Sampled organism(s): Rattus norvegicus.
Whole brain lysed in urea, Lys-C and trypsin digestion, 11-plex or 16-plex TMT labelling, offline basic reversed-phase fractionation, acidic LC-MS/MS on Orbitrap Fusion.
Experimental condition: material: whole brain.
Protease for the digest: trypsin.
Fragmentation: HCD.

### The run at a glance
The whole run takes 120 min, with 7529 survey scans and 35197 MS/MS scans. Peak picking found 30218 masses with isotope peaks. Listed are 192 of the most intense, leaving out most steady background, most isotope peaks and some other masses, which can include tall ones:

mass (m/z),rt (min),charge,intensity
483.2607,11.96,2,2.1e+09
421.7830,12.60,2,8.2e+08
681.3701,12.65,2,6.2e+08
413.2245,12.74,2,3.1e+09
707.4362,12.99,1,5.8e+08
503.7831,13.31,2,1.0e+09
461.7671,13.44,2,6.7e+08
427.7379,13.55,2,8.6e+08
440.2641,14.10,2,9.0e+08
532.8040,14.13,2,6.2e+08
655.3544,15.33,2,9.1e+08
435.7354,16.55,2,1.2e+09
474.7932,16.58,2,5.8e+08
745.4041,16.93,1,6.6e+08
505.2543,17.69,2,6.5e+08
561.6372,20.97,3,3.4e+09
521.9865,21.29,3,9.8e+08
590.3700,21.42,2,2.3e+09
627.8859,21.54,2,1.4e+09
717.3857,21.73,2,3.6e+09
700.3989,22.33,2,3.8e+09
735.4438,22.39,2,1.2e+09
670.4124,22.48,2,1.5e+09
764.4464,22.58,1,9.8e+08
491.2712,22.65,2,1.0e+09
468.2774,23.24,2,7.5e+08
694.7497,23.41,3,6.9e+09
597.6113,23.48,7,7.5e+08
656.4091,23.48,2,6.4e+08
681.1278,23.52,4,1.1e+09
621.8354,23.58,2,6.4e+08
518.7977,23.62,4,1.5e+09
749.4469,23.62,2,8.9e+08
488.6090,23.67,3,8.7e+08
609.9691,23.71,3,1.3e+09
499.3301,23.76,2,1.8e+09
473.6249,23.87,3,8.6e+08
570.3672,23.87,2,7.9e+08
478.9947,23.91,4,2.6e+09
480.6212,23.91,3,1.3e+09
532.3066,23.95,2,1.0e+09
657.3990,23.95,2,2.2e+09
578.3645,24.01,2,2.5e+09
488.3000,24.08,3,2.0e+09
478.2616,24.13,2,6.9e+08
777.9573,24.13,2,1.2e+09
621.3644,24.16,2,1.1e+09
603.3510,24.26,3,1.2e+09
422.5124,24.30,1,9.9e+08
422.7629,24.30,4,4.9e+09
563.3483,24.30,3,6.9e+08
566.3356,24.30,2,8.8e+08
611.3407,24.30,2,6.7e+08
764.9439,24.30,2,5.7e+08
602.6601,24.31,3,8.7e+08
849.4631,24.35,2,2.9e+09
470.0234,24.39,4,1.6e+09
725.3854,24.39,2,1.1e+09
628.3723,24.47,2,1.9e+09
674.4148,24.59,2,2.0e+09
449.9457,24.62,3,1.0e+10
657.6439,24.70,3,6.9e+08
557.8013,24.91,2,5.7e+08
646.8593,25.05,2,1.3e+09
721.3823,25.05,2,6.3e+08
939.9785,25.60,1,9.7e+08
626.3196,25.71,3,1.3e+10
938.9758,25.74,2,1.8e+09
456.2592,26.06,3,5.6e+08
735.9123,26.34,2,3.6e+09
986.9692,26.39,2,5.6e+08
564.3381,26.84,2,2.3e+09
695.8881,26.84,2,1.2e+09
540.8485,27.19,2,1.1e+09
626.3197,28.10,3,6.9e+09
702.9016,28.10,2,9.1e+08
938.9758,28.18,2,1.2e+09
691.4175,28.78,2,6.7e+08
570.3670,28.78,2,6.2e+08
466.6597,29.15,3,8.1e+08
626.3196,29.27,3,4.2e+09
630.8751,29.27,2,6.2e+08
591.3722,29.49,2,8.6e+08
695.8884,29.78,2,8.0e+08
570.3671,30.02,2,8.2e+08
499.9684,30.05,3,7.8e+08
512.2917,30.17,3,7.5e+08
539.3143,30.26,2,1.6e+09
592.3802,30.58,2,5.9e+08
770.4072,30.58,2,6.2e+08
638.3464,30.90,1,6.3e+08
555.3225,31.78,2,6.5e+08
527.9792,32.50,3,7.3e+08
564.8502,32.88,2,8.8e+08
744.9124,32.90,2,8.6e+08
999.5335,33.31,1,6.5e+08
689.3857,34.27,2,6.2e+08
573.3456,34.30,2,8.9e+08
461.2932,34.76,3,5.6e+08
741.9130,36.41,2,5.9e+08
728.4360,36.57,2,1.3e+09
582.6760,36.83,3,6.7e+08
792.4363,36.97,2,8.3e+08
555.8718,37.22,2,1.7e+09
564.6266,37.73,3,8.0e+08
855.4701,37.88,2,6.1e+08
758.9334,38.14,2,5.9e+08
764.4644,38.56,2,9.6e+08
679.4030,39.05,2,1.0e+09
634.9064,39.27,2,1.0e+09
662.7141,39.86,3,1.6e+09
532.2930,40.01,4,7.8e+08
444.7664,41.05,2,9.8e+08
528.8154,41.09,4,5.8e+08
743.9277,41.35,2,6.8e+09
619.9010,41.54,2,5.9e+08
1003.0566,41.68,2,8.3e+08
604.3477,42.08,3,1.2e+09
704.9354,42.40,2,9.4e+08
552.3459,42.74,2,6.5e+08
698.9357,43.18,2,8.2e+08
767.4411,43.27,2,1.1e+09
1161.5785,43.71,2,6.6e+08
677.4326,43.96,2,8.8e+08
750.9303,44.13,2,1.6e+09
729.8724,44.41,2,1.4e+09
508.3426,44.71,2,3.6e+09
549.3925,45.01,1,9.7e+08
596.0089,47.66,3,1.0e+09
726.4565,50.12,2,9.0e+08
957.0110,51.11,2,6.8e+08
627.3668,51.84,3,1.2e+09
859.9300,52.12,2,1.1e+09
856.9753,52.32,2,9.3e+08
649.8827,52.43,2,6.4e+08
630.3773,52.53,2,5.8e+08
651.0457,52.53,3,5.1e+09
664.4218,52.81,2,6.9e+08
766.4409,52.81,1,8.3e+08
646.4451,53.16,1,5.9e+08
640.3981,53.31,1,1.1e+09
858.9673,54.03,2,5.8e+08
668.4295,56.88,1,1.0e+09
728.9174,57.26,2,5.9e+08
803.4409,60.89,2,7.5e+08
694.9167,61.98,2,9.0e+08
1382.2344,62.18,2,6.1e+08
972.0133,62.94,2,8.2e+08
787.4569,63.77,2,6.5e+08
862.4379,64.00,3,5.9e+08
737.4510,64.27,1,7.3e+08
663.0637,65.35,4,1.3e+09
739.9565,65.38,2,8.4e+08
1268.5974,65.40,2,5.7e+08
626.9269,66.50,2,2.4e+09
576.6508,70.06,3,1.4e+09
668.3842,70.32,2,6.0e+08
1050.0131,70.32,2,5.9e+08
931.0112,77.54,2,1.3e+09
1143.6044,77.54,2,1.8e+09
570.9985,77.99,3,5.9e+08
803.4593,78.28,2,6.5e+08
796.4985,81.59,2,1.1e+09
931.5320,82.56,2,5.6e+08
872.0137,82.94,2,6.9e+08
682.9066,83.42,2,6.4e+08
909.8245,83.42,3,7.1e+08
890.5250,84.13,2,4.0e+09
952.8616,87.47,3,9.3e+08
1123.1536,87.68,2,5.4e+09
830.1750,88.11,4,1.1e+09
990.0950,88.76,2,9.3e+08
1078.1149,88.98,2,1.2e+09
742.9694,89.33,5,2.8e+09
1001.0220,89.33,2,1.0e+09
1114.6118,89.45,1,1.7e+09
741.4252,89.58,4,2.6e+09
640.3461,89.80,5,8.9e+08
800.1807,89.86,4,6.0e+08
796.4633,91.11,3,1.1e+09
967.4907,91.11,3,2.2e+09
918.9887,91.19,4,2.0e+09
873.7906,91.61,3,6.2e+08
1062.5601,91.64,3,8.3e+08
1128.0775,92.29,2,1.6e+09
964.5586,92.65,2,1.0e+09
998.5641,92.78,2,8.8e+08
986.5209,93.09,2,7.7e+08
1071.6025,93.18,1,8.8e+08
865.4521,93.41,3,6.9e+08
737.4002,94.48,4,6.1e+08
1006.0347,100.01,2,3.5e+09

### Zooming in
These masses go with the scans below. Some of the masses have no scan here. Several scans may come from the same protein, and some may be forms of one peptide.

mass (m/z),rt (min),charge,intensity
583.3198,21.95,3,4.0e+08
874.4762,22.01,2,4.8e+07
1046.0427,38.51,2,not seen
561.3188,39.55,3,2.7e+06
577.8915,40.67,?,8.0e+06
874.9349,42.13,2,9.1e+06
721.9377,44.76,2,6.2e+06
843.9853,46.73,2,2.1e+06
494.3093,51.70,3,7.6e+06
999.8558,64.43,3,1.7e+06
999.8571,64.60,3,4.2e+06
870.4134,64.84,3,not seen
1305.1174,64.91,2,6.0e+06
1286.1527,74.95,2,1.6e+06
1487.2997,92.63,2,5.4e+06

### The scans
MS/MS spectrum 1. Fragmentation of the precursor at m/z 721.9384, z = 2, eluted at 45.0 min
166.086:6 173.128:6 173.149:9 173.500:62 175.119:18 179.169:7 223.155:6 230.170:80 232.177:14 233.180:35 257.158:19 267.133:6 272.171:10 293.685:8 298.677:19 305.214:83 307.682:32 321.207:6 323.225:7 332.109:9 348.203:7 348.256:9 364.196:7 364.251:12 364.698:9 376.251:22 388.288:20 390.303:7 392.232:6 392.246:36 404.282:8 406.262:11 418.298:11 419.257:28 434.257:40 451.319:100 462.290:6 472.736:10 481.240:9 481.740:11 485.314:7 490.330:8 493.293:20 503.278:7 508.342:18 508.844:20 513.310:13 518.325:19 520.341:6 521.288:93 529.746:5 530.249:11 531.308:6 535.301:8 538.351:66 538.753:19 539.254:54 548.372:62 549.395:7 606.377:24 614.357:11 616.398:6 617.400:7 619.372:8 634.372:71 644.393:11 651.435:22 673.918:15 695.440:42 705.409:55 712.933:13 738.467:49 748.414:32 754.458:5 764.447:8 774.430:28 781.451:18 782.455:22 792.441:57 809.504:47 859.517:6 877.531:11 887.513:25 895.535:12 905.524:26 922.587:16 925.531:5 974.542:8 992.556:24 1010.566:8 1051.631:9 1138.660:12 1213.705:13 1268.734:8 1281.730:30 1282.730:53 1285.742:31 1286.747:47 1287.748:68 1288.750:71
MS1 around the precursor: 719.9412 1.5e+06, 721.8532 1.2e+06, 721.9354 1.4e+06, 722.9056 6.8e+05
Assignments:
451.319 → y1 +K(tmtpro)
538.351 → y2 +S
651.435 → y3 +L
738.467 → y4 +S
809.504 → y5 +A
922.587 → y6 +I
1051.631 → y7 +E
392.246 → b1 +(tmtpro)-S
521.288 → b2 +E
634.372 → b3 +I
705.409 → b4 +A
792.441 → b5 +S
905.524 → b6 +L
992.556 → b7 +S
520.341 → y2-H2O
503.278 → b2-H2O
774.430 → b5-H2O
887.513 → b6-H2O
974.542 → b7-H2O
364.251 → a1
493.293 → a2
606.377 → a3
764.447 → a5
877.531 → a6
712.933 → prec-H2O++
305.214 → cleaved tag
Potential peptides:
  (tmtpro)-SEIASLSK(tmtpro) (prob. 0.99)
Source protein: Golgin subfamily A member 4 (Golga4, Q5U4E6)

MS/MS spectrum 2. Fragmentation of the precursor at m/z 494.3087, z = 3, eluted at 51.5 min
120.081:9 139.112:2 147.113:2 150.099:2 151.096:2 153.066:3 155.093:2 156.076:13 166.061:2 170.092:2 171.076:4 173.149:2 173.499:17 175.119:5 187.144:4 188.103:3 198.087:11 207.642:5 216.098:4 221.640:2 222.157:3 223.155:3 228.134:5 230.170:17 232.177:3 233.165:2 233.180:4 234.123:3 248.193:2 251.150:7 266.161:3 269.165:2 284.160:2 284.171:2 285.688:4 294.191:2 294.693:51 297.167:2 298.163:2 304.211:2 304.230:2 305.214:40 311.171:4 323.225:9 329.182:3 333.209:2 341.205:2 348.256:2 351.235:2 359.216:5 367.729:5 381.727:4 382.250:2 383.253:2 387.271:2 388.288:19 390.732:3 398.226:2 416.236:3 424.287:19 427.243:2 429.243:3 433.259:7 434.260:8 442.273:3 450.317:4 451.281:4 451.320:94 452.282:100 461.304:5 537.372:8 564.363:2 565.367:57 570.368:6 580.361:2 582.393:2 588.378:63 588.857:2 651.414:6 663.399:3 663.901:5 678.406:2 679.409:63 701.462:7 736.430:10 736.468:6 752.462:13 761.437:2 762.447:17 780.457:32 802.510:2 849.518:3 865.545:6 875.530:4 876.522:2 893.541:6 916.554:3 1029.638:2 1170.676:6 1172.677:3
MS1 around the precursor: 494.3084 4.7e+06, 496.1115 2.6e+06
Assignments:
451.320 → y1 +K(tmtpro)
588.378 → y2 +H
294.693 → y2++
701.462 → y3 +L
351.235 → y3++
802.510 → y4 +T
916.554 → y5 +N
1029.638 → y6 +I
452.282 → b1 +(tmtpro)-F
565.367 → b2 +I
679.409 → b3 +N
780.457 → b4 +T
893.541 → b5 +L
570.368 → y2-H2O
762.447 → b4-H2O
875.530 → b5-H2O
876.522 → b5-NH3
424.287 → a1
537.372 → a2
651.414 → a3
752.462 → a4
865.545 → a5
188.103 → NT-CO internal
198.087 → NT-H2O internal
216.098 → NT internal
223.155 → LH-CO internal
228.134 → IN internal
251.150 → LH internal
311.171 → INT-H2O internal
329.182 → INT internal
120.081 → imm F
305.214 → cleaved tag
Potential peptides:
  (tmtpro)-FINTLHK(tmtpro) (prob. 0.99)
Source protein: Solute carrier family 15 member 2 (Slc15a2, Q63424)

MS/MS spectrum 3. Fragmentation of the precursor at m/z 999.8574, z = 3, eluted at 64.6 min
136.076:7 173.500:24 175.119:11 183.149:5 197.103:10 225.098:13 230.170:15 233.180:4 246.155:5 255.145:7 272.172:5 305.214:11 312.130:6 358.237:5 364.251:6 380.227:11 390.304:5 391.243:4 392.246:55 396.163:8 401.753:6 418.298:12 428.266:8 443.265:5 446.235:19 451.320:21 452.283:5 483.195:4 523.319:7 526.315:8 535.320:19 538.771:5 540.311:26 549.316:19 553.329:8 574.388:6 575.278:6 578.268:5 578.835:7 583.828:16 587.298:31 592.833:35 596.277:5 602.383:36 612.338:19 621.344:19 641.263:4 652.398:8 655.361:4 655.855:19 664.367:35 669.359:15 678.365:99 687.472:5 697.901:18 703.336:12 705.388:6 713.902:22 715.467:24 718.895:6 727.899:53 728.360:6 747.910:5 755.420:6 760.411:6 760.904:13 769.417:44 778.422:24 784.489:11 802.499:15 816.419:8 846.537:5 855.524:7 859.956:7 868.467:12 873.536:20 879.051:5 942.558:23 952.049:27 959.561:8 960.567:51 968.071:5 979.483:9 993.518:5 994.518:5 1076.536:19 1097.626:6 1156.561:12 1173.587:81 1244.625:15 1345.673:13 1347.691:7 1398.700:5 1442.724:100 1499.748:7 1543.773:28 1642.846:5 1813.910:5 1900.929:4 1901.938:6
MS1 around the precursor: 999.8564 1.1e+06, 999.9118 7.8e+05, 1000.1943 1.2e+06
Assignments:
175.119 → y1 +R
272.172 → y2 +P
446.235 → y4 +SS
575.278 → y5 +E
703.336 → y6 +Q
816.419 → y7 +L
979.483 → y8 +Y
1076.536 → y9 +P
538.771 → y9++
1173.587 → y10 +P
587.298 → y10++
1244.625 → y11 +A
1345.673 → y12 +T
1442.724 → y13 +P
1543.773 → y14 +T
1642.846 → y15 +V
1813.910 → y17 +GN
1900.929 → y18 +S
392.246 → b1 +(tmtpro)-S
602.383 → b3 +PL
715.467 → b4 +L
802.499 → b5 +S
873.536 → b6 +A
960.567 → b7 +S
1097.626 → b8 +H
549.316 → b8++
592.833 → b9++ +S
621.344 → b10++ +G
678.365 → b11++ +N
727.899 → b12++ +V
778.422 → b13++ +T
255.145 → y2-NH3
1156.561 → y10-NH3
784.489 → b5-H2O
855.524 → b6-H2O
942.558 → b7-H2O
540.311 → b8-H2O++
583.828 → b9-H2O++
612.338 → b10-H2O++
669.359 → b11-H2O++
718.895 → b12-H2O++
769.417 → b13-H2O++
868.467 → b15-H2O++
364.251 → a1
574.388 → a3
687.472 → a4
197.103 → SH-CO internal
225.098 → SH internal
312.130 → SHS internal
396.163 → HSGN internal
728.360 → PPYLQE internal
136.076 → imm Y
305.214 → cleaved tag
1901.938 → y18 isotope
Potential peptides:
  (tmtpro)-SPLLSASHSGNVTPTAPPYLQESSPR (prob. 0.99)
Source protein: Type 2 phosphatidylinositol 4,5-bisphosphate 4-phosphatase (Pip4p2, Q4V888)

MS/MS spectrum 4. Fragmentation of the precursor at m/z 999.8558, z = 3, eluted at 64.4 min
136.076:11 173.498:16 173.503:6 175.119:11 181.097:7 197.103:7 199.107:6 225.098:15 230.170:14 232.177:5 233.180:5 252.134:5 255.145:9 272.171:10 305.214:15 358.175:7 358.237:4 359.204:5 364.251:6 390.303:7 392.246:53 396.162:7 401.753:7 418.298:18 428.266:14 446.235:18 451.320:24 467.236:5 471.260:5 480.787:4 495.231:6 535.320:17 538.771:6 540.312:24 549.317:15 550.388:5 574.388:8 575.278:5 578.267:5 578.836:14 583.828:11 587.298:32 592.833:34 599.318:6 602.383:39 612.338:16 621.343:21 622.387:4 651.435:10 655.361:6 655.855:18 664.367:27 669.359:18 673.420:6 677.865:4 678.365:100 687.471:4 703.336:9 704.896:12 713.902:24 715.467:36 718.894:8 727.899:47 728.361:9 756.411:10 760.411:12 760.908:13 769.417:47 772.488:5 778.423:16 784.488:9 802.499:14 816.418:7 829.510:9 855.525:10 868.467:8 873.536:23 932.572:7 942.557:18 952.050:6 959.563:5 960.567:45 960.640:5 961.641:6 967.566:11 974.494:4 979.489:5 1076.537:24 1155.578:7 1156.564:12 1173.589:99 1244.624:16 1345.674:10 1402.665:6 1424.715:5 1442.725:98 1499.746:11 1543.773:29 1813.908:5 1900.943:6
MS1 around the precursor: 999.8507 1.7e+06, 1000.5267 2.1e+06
Same precursor as scan 3 and at about the same time. Recurring here: that scan's y10, y10++, y11, y12, y13, y14, y17 and y18.
Assignments:
175.119 → y1 +R
272.171 → y2 +P
359.204 → y3 +S
446.235 → y4 +S
575.278 → y5 +E
703.336 → y6 +Q
816.418 → y7 +L
979.489 → y8 +Y
1076.537 → y9 +P
538.771 → y9++
1173.589 → y10 +P
587.298 → y10++
1244.624 → y11 +A
1345.674 → y12 +T
1442.725 → y13 +P
1543.773 → y14 +T
1813.908 → y17 +GNV
1900.943 → y18 +S
392.246 → b1 +(tmtpro)-S
602.383 → b3 +PL
715.467 → b4 +L
802.499 → b5 +S
873.536 → b6 +A
960.567 → b7 +S
549.317 → b8++ +H
592.833 → b9++ +S
621.343 → b10++ +G
678.365 → b11++ +N
727.899 → b12++ +V
778.423 → b13++ +T
255.145 → y2-NH3
1155.578 → y10-H2O
1156.564 → y10-NH3
1424.715 → y13-H2O
784.488 → b5-H2O
855.525 → b6-H2O
942.557 → b7-H2O
540.312 → b8-H2O++
583.828 → b9-H2O++
612.338 → b10-H2O++
669.359 → b11-H2O++
718.894 → b12-H2O++
769.417 → b13-H2O++
868.467 → b15-H2O++
364.251 → a1
574.388 → a3
687.471 → a4
932.572 → a7
181.097 → TP-H2O internal
197.103 → SH-CO internal
199.107 → TP internal
225.098 → SH internal
358.175 → PPY internal
396.162 → HSGN internal
471.260 → PPYL internal
599.318 → PPYLQ internal
728.361 → PPYLQE internal
136.076 → imm Y
305.214 → cleaved tag
Potential peptides:
  (tmtpro)-SPLLSASHSGNVTPTAPPYLQESSPR (prob. 0.99)
Source protein: Type 2 phosphatidylinositol 4,5-bisphosphate 4-phosphatase (Pip4p2, Q4V888)

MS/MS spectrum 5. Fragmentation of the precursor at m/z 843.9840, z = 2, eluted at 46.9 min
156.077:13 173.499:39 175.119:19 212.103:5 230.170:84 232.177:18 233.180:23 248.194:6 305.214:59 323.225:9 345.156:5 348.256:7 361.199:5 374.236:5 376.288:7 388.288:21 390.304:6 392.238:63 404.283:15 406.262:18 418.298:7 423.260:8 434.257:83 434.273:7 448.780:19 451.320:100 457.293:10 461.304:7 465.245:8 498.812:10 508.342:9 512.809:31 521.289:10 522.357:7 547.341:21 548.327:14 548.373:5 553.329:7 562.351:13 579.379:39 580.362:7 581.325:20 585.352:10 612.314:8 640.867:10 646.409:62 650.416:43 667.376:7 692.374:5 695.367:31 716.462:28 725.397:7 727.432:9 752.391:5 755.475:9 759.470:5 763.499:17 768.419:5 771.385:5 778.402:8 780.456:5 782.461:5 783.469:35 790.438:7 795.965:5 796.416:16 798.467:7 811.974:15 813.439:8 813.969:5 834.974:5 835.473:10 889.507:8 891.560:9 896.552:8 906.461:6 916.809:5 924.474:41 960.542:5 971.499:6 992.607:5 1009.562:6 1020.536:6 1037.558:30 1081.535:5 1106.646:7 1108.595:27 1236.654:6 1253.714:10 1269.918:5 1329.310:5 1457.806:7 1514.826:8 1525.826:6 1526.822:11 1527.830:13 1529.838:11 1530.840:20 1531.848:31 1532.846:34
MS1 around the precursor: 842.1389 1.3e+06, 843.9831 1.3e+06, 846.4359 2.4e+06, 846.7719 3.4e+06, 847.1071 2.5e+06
Assignments:
451.320 → y1 +K(tmtpro)
579.379 → y2 +Q
650.416 → y3 +A
763.499 → y4 +L
891.560 → y5 +Q
992.607 → y6 +T
1106.646 → y7 +N
1253.714 → y8 +F
434.257 → b1 +(tmtpro)-E
581.325 → b2 +F
695.367 → b3 +N
796.416 → b4 +T
924.474 → b5 +Q
1037.558 → b6 +L
1108.595 → b7 +A
1236.654 → b8 +Q
562.351 → y2-NH3
778.402 → b4-H2O
906.461 → b5-H2O
1020.536 → b6-NH3
406.262 → a1
553.329 → a2
667.376 → a3
768.419 → a4
1009.562 → a6
834.974 → prec-H2O++
835.473 → prec-NH3++
305.214 → cleaved tag
Potential peptides:
  (tmtpro)-EFNTQLAQK(tmtpro) (prob. 0.99)
Source protein: Golgin subfamily A member 4 (Golga4, Q5U4E6)

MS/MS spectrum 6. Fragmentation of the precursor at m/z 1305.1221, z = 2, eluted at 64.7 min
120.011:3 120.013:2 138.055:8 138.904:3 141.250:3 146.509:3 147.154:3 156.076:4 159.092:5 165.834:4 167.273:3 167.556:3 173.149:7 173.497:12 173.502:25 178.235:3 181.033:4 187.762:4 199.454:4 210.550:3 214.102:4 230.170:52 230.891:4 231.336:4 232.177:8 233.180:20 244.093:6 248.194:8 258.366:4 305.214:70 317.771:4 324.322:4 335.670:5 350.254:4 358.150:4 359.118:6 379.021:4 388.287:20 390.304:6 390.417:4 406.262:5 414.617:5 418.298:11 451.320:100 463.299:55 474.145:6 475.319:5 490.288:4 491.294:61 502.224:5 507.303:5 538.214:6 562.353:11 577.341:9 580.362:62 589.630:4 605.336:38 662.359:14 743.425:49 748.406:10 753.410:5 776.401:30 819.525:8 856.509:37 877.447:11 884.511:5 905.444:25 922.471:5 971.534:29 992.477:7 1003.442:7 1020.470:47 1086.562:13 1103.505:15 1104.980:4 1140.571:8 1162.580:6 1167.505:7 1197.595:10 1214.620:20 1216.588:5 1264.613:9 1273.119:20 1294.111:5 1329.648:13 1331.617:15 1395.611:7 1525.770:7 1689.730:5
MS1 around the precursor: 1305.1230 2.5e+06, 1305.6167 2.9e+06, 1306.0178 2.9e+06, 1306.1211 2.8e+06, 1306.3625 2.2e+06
Assignments:
451.320 → y1 +K(tmtpro)
580.362 → y2 +E
743.425 → y3 +Y
856.509 → y4 +L
971.534 → y5 +D
1086.562 → y6 +D
1214.620 → y7 +Q
1329.648 → y8 +D
491.294 → b1 +(tmtpro)-W
605.336 → b2 +N
662.359 → b3 +G
776.401 → b4 +N
905.444 → b5 +E
1020.470 → b6 +D
1167.505 → b7 +M(ox)
1395.611 → b9 +ID
562.353 → y2-H2O
1197.595 → y7-NH3
1525.770 → y10-CH4SO
1003.442 → b6-NH3
1103.505 → b7-CH4SO
1216.588 → b8-CH4SO
1331.617 → b9-CH4SO
1689.730 → b12-CH4SO
463.299 → a1
577.341 → a2
748.406 → a4
877.447 → a5
992.477 → a6
1273.119 → prec-CH4SO++
244.093 → NE internal
359.118 → NED internal
474.145 → DQDD internal
159.092 → imm W
305.214 → cleaved tag
Potential peptides:
  (tmtpro)-WNGNEDM(ox)IDQDDLYEK(tmtpro) (prob. 0.99)
Source protein: Prenylcysteine oxidase 1 (Pcyox1, Q99ML5)

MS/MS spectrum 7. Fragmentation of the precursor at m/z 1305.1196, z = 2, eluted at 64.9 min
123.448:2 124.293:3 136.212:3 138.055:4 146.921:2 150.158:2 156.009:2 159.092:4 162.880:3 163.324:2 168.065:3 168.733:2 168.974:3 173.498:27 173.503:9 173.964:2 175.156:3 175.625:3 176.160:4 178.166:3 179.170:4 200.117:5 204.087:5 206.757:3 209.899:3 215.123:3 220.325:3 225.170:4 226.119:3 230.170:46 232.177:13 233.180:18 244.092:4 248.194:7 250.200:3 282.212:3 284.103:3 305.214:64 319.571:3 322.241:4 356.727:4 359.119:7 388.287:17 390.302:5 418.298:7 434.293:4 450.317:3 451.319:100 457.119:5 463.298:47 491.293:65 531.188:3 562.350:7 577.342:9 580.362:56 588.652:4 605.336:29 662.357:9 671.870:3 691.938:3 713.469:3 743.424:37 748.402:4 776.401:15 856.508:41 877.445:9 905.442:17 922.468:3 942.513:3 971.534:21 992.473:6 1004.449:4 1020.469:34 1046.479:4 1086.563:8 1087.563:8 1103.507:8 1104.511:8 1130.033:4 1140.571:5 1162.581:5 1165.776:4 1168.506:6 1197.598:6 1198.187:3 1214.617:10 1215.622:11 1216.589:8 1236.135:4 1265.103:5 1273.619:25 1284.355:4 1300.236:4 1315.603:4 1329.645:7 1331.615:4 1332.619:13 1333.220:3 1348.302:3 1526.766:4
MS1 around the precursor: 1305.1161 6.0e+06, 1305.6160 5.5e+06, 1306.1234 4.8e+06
The same precursor as scan 6 and at about the same time. Shared peaks include scan 6's y1, y2, y3, y4, y5, y6, y7 and y8.
Assignments:
451.319 → y1 +K(tmtpro)
580.362 → y2 +E
743.424 → y3 +Y
856.508 → y4 +L
971.534 → y5 +D
1086.563 → y6 +D
1214.617 → y7 +Q
1329.645 → y8 +D
491.293 → b1 +(tmtpro)-W
605.336 → b2 +N
662.357 → b3 +G
776.401 → b4 +N
905.442 → b5 +E
1020.469 → b6 +D
434.293 → y1-NH3
562.350 → y2-H2O
1197.598 → y7-NH3
1103.507 → b7-CH4SO
1216.589 → b8-CH4SO
1331.615 → b9-CH4SO
463.298 → a1
577.342 → a2
748.402 → a4
877.445 → a5
992.473 → a6
244.092 → NE internal
359.119 → NED internal
159.092 → imm W
305.214 → cleaved tag
1087.563 → y6 isotope
1104.511 → b7-CH4SO isotope
1215.622 → y7 isotope
Potential peptides:
  (tmtpro)-WNGNEDM(ox)IDQDDLYEK(tmtpro) (prob. 0.99)
Source protein: Prenylcysteine oxidase 1 (Pcyox1, Q99ML5)

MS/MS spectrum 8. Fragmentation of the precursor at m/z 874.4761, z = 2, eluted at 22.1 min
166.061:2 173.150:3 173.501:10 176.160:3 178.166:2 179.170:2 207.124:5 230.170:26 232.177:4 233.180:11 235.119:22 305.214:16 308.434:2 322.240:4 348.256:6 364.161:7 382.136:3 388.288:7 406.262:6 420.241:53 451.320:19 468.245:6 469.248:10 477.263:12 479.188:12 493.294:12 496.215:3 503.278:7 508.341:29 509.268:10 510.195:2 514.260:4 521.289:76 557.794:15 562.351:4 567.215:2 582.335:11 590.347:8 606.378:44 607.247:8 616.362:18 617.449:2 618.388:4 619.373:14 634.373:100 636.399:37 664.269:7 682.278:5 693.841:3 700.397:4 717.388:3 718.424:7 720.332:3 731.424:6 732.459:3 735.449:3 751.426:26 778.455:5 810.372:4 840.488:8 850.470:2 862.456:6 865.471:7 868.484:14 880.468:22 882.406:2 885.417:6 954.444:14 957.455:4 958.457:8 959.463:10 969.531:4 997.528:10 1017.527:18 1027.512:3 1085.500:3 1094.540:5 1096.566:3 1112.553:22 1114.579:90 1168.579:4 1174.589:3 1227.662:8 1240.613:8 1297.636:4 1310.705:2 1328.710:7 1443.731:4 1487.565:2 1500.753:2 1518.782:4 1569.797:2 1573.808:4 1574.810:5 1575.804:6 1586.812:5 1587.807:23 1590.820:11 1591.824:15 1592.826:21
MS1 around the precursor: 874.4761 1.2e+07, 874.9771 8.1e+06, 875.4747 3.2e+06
Assignments:
451.320 → y1 +K(tmtpro)
508.341 → y2 +G
636.399 → y3 +Q
751.426 → y4 +D
880.468 → y5 +E
1017.527 → y6 +H
509.268 → y6++
1114.579 → y7 +P
557.794 → y7++
1227.662 → y8 +L
1328.710 → y9 +T
420.241 → b1 +(tmtpro)-D
521.289 → b2 +T
634.373 → b3 +L
731.424 → b4 +P
868.484 → b5 +H
997.528 → b6 +E
1112.553 → b7 +D
1240.613 → b8 +Q
1297.636 → b9 +G
618.388 → y3-H2O
619.373 → y3-NH3
862.456 → y5-H2O
1096.566 → y7-H2O
1310.705 → y9-H2O
503.278 → b2-H2O
616.362 → b3-H2O
850.470 → b5-H2O
1094.540 → b7-H2O
493.294 → a2
606.378 → a3
840.488 → a5
969.531 → a6
865.471 → prec-H2O++
207.124 → PH-CO internal
235.119 → PH internal
364.161 → PHE internal
382.136 → HED internal
479.188 → PHED internal
510.195 → HEDQ internal
607.247 → PHEDQ internal
664.269 → PHEDQG internal
305.214 → cleaved tag
Potential peptides:
  (tmtpro)-DTLPHEDQGK(tmtpro) (prob. 0.99)
Source protein: Serine protease inhibitor A3K (Serpina3k, P05545)

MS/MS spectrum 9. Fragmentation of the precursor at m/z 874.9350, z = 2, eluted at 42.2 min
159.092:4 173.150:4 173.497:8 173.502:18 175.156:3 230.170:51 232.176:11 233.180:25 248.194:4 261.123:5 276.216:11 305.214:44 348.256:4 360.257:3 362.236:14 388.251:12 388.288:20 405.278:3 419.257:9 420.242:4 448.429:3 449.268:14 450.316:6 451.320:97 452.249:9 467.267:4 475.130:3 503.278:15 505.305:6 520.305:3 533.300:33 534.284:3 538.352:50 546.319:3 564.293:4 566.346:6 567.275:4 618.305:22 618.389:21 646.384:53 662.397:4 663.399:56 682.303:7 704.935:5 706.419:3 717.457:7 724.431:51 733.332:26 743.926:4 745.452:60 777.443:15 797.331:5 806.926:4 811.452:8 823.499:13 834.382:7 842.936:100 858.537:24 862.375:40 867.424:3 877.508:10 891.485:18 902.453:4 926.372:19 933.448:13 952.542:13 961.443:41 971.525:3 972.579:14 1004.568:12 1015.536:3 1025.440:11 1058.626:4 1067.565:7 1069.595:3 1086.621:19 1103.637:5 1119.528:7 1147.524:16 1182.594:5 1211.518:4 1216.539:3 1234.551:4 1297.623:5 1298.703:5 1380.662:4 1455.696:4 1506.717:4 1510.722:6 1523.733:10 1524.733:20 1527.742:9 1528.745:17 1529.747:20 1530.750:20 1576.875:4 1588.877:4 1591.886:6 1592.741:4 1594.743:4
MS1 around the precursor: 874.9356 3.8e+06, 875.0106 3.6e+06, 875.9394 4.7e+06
Assignments:
451.320 → y1 +K(tmtpro)
538.352 → y2 +S
724.431 → y3 +W
823.499 → y4 +V
952.542 → y5 +E
1067.565 → y6 +D
534.284 → y6++
1182.594 → y7 +D
1297.623 → y8 +D
452.249 → b1 +(tmtpro)-M(ox)
567.275 → b2 +D
682.303 → b3 +D
797.331 → b4 +D
926.372 → b5 +E
1025.440 → b6 +V
1211.518 → b7 +W
706.419 → y3-H2O
503.278 → b2-CH4SO
618.305 → b3-CH4SO
733.332 → b4-CH4SO
862.375 → b5-CH4SO
961.443 → b6-CH4SO
1147.524 → b7-CH4SO
1234.551 → b8-CH4SO
842.936 → prec-CH4SO++
475.130 → DDDE internal
159.092 → imm W
305.214 → cleaved tag
Potential peptides:
  (tmtpro)-M(ox)DDDEVWSK(tmtpro) (prob. 0.99)
Source protein: Metabotropic glutamate receptor 5 (Grm5, P31424)

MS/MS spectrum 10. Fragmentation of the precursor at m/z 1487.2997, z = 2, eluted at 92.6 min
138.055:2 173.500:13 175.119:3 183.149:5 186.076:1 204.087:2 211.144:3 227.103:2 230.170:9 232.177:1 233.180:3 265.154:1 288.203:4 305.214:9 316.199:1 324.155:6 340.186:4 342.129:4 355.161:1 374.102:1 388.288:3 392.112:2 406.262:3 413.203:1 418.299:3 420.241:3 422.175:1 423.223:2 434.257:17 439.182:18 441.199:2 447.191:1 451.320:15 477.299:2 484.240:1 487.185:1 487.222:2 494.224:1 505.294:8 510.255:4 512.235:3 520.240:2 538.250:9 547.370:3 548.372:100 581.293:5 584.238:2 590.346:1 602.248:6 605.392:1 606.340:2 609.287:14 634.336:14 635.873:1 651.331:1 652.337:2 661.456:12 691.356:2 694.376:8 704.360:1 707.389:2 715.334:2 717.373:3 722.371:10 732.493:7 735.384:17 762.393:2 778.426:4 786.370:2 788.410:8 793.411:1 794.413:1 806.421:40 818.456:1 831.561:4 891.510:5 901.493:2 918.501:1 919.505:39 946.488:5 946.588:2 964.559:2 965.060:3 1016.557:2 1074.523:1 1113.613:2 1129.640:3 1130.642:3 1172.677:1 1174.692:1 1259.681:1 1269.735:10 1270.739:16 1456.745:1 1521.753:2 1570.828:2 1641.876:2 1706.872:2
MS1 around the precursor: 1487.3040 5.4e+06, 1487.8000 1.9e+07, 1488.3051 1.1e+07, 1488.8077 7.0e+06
Assignments:
451.320 → y1 +K(tmtpro)
548.372 → y2 +P
661.456 → y3 +L
732.493 → y4 +A
831.561 → y5 +V
946.588 → y6 +D
1172.677 → y8 +PE
1269.735 → y9 +P
434.257 → b1 +(tmtpro)-E
505.294 → b2 +A
634.336 → b3 +E
735.384 → b4 +T
806.421 → b5 +A
919.505 → b6 +L
1016.557 → b7 +P
1129.640 → b8 +I
717.373 → b4-H2O
788.410 → b5-H2O
901.493 → b6-H2O
1456.745 → b11-CH4SO
406.262 → a1
477.299 → a2
606.340 → a3
707.389 → a4
778.426 → a5
891.510 → a6
183.149 → LP-CO internal
211.144 → LP internal
227.103 → PE internal
324.155 → PPE internal
340.186 → PIE internal
342.129 → PED internal
374.102 → EM(ox)D-H2O internal
392.112 → EM(ox)D internal
439.182 → PPED internal
441.199 → PEDV internal
447.191 → M(ox)DLA internal
487.222 → PIEM(ox) internal
512.235 → PEDVA internal
538.250 → PPEDV internal
602.248 → PIEM(ox)D internal
609.287 → PPEDVA internal
715.334 → PIEM(ox)DL internal
305.214 → cleaved tag
1130.642 → b8 isotope
Potential peptides:
  (tmtpro)-EAETALPIEM(ox)DLAPPEDVALPK(tmtpro) (prob. 0.99)
Source protein: Microtubule-associated protein (Map4, A0A8I6ART8)

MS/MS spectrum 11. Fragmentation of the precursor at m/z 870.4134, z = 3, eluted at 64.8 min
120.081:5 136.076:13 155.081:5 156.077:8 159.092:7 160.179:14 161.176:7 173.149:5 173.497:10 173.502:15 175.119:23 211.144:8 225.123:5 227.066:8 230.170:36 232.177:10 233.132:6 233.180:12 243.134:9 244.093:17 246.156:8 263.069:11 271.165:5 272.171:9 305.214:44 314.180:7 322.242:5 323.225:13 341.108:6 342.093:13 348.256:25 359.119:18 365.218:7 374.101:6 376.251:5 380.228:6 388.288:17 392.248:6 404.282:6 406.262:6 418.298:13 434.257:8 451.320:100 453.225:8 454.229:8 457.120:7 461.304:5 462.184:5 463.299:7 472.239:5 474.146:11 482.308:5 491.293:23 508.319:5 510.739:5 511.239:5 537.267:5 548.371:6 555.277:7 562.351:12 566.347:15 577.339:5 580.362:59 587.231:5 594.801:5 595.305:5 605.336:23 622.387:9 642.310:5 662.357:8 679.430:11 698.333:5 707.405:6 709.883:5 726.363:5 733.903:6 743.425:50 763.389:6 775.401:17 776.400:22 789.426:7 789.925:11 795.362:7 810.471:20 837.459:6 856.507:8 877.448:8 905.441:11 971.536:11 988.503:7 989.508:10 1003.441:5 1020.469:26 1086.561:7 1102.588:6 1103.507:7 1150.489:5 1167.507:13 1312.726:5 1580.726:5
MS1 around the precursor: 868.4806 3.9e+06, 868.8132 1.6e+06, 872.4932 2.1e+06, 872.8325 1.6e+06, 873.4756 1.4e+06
Same neutral mass as scan 7, at another charge and at about the same time. The peaks in common include that scan's b5, b6, y1, y2, y3, y4, y5 and y6.
Assignments:
451.320 → y1 +K(tmtpro)
580.362 → y2 +E
743.425 → y3 +Y
856.507 → y4 +L
971.536 → y5 +D
1086.561 → y6 +D
491.293 → b1 +(tmtpro)-W
605.336 → b2 +N
662.357 → b3 +G
776.400 → b4 +N
905.441 → b5 +E
1020.469 → b6 +D
1167.507 → b7 +M(ox)
562.351 → y2-H2O
1003.441 → b6-NH3
1103.507 → b7-CH4SO
463.299 → a1
577.339 → a2
877.448 → a5
341.108 → NED-H2O internal
359.119 → NED internal
474.146 → DQDD internal
136.076 → imm Y
159.092 → imm W
305.214 → cleaved tag
Potential peptides:
  (tmtpro)-WNGNEDM(ox)IDQDDLYEK(tmtpro) (prob. 0.99)
Source protein: Prenylcysteine oxidase 1 (Pcyox1, Q99ML5)

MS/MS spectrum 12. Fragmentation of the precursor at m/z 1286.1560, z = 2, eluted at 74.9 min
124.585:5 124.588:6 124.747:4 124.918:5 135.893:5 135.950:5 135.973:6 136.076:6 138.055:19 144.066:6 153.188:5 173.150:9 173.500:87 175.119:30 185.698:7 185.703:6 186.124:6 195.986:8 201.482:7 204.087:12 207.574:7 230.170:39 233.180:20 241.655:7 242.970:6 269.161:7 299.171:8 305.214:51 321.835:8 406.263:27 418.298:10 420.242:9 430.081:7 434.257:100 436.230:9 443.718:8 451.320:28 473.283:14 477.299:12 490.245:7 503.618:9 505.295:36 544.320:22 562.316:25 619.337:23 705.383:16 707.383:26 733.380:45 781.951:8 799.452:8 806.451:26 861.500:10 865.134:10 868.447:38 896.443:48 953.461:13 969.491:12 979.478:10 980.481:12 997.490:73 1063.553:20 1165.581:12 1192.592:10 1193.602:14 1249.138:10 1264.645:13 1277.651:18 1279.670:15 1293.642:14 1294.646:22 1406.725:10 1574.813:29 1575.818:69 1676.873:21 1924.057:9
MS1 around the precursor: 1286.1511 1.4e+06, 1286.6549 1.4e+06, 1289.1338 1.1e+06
Assignments:
175.119 → y1 +R
473.283 → y4 +QVA
544.320 → y5 +A
707.383 → y6 +Y
806.451 → y7 +V
1063.553 → y9 +QE
1192.592 → y10 +E
1293.642 → y11 +T
1406.725 → y12 +L
1574.813 → y14 +PA
434.257 → b1 +(tmtpro)-E
505.295 → b2 +A
562.316 → b3 +G
619.337 → b4 +G
733.380 → b5 +N
896.443 → b6 +Y
997.490 → b7 +T
1165.581 → b9 +PA
979.478 → b7-H2O
406.263 → a1
477.299 → a2
705.383 → a5
868.447 → a6
969.491 → a7
1277.651 → prec-NH3++
299.171 → AQV internal
136.076 → imm Y
305.214 → cleaved tag
980.481 → b7-H2O isotope
1193.602 → y10 isotope
1294.646 → y11 isotope
Potential peptides:
  (tmtpro)-EAGGNYTPALTEQEVYAQVAR (prob. 0.99)
Source protein: Paired amphipathic helix protein Sin3a (Sin3a, D3ZBP2)

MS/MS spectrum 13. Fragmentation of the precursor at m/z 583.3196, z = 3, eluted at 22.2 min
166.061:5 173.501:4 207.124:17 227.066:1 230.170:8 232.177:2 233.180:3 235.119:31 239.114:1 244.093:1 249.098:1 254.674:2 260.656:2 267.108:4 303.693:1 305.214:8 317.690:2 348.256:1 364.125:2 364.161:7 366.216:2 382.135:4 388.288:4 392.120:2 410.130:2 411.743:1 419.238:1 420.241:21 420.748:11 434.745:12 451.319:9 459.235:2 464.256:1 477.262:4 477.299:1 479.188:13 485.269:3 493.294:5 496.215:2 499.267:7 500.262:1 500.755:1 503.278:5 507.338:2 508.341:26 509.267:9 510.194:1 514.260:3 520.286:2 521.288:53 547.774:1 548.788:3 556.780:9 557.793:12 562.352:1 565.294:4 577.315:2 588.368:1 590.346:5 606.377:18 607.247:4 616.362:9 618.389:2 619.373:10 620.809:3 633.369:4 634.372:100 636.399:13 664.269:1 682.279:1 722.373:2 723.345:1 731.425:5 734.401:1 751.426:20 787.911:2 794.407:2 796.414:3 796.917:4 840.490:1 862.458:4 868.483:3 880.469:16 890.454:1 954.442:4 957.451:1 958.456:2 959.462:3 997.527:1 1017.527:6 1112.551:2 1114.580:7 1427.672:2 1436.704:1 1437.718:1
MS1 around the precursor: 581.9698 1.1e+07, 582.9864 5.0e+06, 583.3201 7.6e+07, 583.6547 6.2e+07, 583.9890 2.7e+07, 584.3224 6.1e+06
The same neutral mass as scan 8, at another charge and at about the same time. Recurring here: scan 8's y2, y3, y4, y5, y6, y6++, y7 and y7++.
Assignments:
451.319 → y1 +K(tmtpro)
508.341 → y2 +G
254.674 → y2++
636.399 → y3 +Q
751.426 → y4 +D
880.469 → y5 +E
1017.527 → y6 +H
509.267 → y6++
1114.580 → y7 +P
557.793 → y7++
420.241 → b1 +(tmtpro)-D
521.288 → b2 +T
634.372 → b3 +L
731.425 → b4 +P
868.483 → b5 +H
434.745 → b5++
997.527 → b6 +E
499.267 → b6++
1112.551 → b7 +D
556.780 → b7++
620.809 → b8++ +Q
618.389 → y3-H2O
619.373 → y3-NH3
734.401 → y4-NH3
862.458 → y5-H2O
500.262 → y6-H2O++
500.755 → y6-NH3++
548.788 → y7-H2O++
503.278 → b2-H2O
616.362 → b3-H2O
547.774 → b7-H2O++
493.294 → a2
606.377 → a3
840.490 → a5
577.315 → prec-H2O+++
207.124 → PH-CO internal
235.119 → PH internal
239.114 → HE-CO internal
244.093 → DQ internal
249.098 → HE-H2O internal
267.108 → HE internal
364.125 → HED-H2O internal
364.161 → PHE internal
382.135 → HED internal
479.188 → PHED internal
510.194 → HEDQ internal
607.247 → PHEDQ internal
664.269 → PHEDQG internal
305.214 → cleaved tag
Potential peptides:
  (tmtpro)-DTLPHEDQGK(tmtpro) (prob. 0.99)
Source protein: Serine protease inhibitor A3K (Serpina3k, P05545)

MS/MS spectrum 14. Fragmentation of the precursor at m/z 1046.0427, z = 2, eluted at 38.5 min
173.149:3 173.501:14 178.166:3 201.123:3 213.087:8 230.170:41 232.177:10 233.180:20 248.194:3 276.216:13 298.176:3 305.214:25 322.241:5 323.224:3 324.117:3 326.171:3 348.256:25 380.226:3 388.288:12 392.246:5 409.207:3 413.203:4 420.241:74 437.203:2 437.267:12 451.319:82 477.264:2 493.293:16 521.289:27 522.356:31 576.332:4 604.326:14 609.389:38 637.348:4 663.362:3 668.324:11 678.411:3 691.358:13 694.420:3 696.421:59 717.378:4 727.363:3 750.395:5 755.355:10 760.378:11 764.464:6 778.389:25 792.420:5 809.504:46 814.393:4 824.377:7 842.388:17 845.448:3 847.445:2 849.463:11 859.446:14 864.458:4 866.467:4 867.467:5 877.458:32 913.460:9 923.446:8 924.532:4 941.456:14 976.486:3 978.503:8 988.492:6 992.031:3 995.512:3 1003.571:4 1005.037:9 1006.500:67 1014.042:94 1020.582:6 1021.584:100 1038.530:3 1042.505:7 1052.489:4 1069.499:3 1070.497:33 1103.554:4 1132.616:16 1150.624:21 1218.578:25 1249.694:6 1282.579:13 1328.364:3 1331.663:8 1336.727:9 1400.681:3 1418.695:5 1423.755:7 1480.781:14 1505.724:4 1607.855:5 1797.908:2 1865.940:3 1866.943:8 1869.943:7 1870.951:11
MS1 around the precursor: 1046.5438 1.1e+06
Assignments:
451.319 → y1 +K(tmtpro)
522.356 → y2 +A
609.389 → y3 +S
696.421 → y4 +S
809.504 → y5 +I
924.532 → y6 +D
1021.584 → y7 +P
1150.624 → y8 +E
1249.694 → y9 +V
1336.727 → y10 +S
1423.755 → y11 +S
420.241 → b1 +(tmtpro)-D
521.289 → b2 +T
668.324 → b3 +M(ox)
755.355 → b4 +S
842.388 → b5 +S
941.456 → b6 +V
1070.497 → b7 +E
1282.579 → b9 +PD
678.411 → y4-H2O
1003.571 → y7-H2O
1132.616 → y8-H2O
604.326 → b3-CH4SO
691.358 → b4-CH4SO
778.389 → b5-CH4SO
824.377 → b5-H2O
877.458 → b6-CH4SO
923.446 → b6-H2O
1006.500 → b7-CH4SO
1052.489 → b7-H2O
1103.554 → b8-CH4SO
1218.578 → b9-CH4SO
1331.663 → b10-CH4SO
1418.695 → b11-CH4SO
1505.724 → b12-CH4SO
392.246 → a1
493.293 → a2
727.363 → a4
814.393 → a5
913.460 → a6
1042.505 → a7
1014.042 → prec-CH4SO++
201.123 → IS internal
213.087 → PD internal
326.171 → VEP internal
413.203 → SVEP internal
305.214 → cleaved tag
Potential peptides:
  (tmtpro)-DTM(ox)SSVEPDISSAK(tmtpro) (prob. 0.99)
Source protein: Microtubule-associated protein (Map4, A0A8I6ART8)

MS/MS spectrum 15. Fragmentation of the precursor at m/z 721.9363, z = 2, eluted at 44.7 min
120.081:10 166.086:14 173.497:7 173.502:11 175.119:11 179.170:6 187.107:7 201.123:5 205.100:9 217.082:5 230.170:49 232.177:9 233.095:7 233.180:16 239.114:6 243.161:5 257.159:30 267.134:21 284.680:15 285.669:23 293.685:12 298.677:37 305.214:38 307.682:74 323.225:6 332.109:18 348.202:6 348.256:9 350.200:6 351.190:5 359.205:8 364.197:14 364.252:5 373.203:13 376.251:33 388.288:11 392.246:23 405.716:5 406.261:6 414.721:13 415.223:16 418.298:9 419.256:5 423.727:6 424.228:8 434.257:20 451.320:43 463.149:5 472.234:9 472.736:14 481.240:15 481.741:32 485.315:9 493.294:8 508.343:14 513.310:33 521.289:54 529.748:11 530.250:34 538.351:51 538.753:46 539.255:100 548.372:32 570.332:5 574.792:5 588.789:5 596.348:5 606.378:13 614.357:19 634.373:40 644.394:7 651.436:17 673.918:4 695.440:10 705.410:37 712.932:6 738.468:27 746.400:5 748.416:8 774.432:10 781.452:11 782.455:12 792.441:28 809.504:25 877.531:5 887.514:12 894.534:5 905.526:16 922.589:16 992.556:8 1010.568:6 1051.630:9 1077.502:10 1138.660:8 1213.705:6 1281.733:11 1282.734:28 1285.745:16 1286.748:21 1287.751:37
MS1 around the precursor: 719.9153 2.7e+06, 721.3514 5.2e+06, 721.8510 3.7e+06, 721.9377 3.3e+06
Same precursor as scan 1 and at about the same time. Recurring here: scan 1's b7, y1, y2, y3, y4, y5, y6 and y7.
Assignments:
451.320 → y1 +K(tmtpro)
538.351 → y2 +S
651.436 → y3 +L
738.468 → y4 +S
809.504 → y5 +A
922.589 → y6 +I
1051.630 → y7 +E
392.246 → b1 +(tmtpro)-S
521.289 → b2 +E
634.373 → b3 +I
705.410 → b4 +A
792.441 → b5 +S
905.526 → b6 +L
992.556 → b7 +S
774.432 → b5-H2O
887.514 → b6-H2O
364.252 → a1
493.294 → a2
606.378 → a3
877.531 → a6
712.932 → prec-H2O++
305.214 → cleaved tag
Potential peptides:
  (tmtpro)-SEIASLSK(tmtpro) (prob. 0.99)
Source protein: Golgin subfamily A member 4 (Golga4, Q5U4E6)

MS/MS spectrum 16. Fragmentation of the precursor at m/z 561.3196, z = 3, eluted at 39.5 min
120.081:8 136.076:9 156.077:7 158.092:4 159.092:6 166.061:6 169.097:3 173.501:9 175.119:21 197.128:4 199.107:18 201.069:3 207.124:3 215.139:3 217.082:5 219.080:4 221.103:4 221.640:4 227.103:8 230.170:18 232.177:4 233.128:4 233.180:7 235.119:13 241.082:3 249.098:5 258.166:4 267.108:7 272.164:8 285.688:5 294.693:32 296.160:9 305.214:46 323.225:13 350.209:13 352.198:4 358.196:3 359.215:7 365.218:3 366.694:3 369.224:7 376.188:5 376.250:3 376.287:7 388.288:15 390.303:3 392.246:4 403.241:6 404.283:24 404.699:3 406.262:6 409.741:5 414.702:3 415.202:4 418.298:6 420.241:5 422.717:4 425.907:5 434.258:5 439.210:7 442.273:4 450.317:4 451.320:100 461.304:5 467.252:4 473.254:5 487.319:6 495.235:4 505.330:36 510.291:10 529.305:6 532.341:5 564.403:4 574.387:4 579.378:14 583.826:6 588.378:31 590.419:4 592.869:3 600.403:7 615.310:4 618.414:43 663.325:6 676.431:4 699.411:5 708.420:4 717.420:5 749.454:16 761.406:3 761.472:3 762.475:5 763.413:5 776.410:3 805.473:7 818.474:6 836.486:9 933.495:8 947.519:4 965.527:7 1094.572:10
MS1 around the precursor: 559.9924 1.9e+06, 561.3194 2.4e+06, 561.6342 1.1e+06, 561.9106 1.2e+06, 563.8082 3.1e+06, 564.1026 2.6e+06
Assignments:
451.320 → y1 +K(tmtpro)
588.378 → y2 +H
294.693 → y2++
717.420 → y3 +E
359.215 → y3++
933.495 → y5 +SE
467.252 → y5++
404.283 → b1 +(tmtpro)-V
505.330 → b2 +T
618.414 → b3 +L
749.454 → b4 +M
836.486 → b5 +S
965.527 → b6 +E
1094.572 → b7 +E
699.411 → y3-H2O
350.209 → y3-H2O++
487.319 → b2-H2O
600.403 → b3-H2O
818.474 → b5-H2O
947.519 → b6-H2O
376.287 → a1
590.419 → a3
197.128 → TL-H2O internal
201.069 → MS-H2O internal
215.139 → TL internal
217.082 → SE internal
219.080 → MS internal
249.098 → EH-H2O internal
267.108 → EH internal
305.214 → cleaved tag
Potential peptides:
  (tmtpro)-VTLMSEEHK(tmtpro) (prob. 0.99)
Source protein: Receptor-type tyrosine-protein phosphatase zeta (Ptprz1, Q62656)

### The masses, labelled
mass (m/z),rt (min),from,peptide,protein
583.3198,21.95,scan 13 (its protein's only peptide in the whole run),(tmtpro)-DTLPHEDQGK(tmtpro),Serpina3k (rests on one peptide)
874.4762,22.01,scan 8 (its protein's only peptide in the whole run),(tmtpro)-DTLPHEDQGK(tmtpro),Serpina3k (rests on one peptide)
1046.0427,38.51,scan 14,(tmtpro)-DTM(ox)SSVEPDISSAK(tmtpro),Map4
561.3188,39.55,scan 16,(tmtpro)-VTLMSEEHK(tmtpro),Ptprz1
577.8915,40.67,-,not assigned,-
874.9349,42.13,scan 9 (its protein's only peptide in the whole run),(tmtpro)-M(ox)DDDEVWSK(tmtpro),Grm5 (rests on one peptide)
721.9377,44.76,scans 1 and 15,(tmtpro)-SEIASLSK(tmtpro),Golga4
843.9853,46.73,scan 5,(tmtpro)-EFNTQLAQK(tmtpro),Golga4
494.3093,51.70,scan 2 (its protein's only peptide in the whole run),(tmtpro)-FINTLHK(tmtpro),Slc15a2 (rests on one peptide)
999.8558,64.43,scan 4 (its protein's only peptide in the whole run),(tmtpro)-SPLLSASHSGNVTPTAPPYLQESSPR,Pip4p2 (rests on one peptide)
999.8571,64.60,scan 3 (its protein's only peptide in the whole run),(tmtpro)-SPLLSASHSGNVTPTAPPYLQESSPR,Pip4p2 (rests on one peptide)
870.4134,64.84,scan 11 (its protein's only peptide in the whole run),(tmtpro)-WNGNEDM(ox)IDQDDLYEK(tmtpro),Pcyox1 (rests on one peptide)
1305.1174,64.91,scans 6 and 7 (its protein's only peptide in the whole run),(tmtpro)-WNGNEDM(ox)IDQDDLYEK(tmtpro),Pcyox1 (rests on one peptide)
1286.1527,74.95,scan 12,(tmtpro)-EAGGNYTPALTEQEVYAQVAR,Sin3a
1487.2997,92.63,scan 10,(tmtpro)-EAETALPIEM(ox)DLAPPEDVALPK(tmtpro),Map4

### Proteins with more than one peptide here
- Scans 1, 5 and 15: 2 peptides of Golgin subfamily A member 4 (Golga4, Q5U4E6). These scans cover residues 1408-1415 and 2032-2040 of its 2259 residues.
- Scans 10 and 14: 2 peptides of Microtubule-associated protein (Map4, A0A8I6ART8). These scans cover residues 320-333 and 354-375 of its 2207 residues.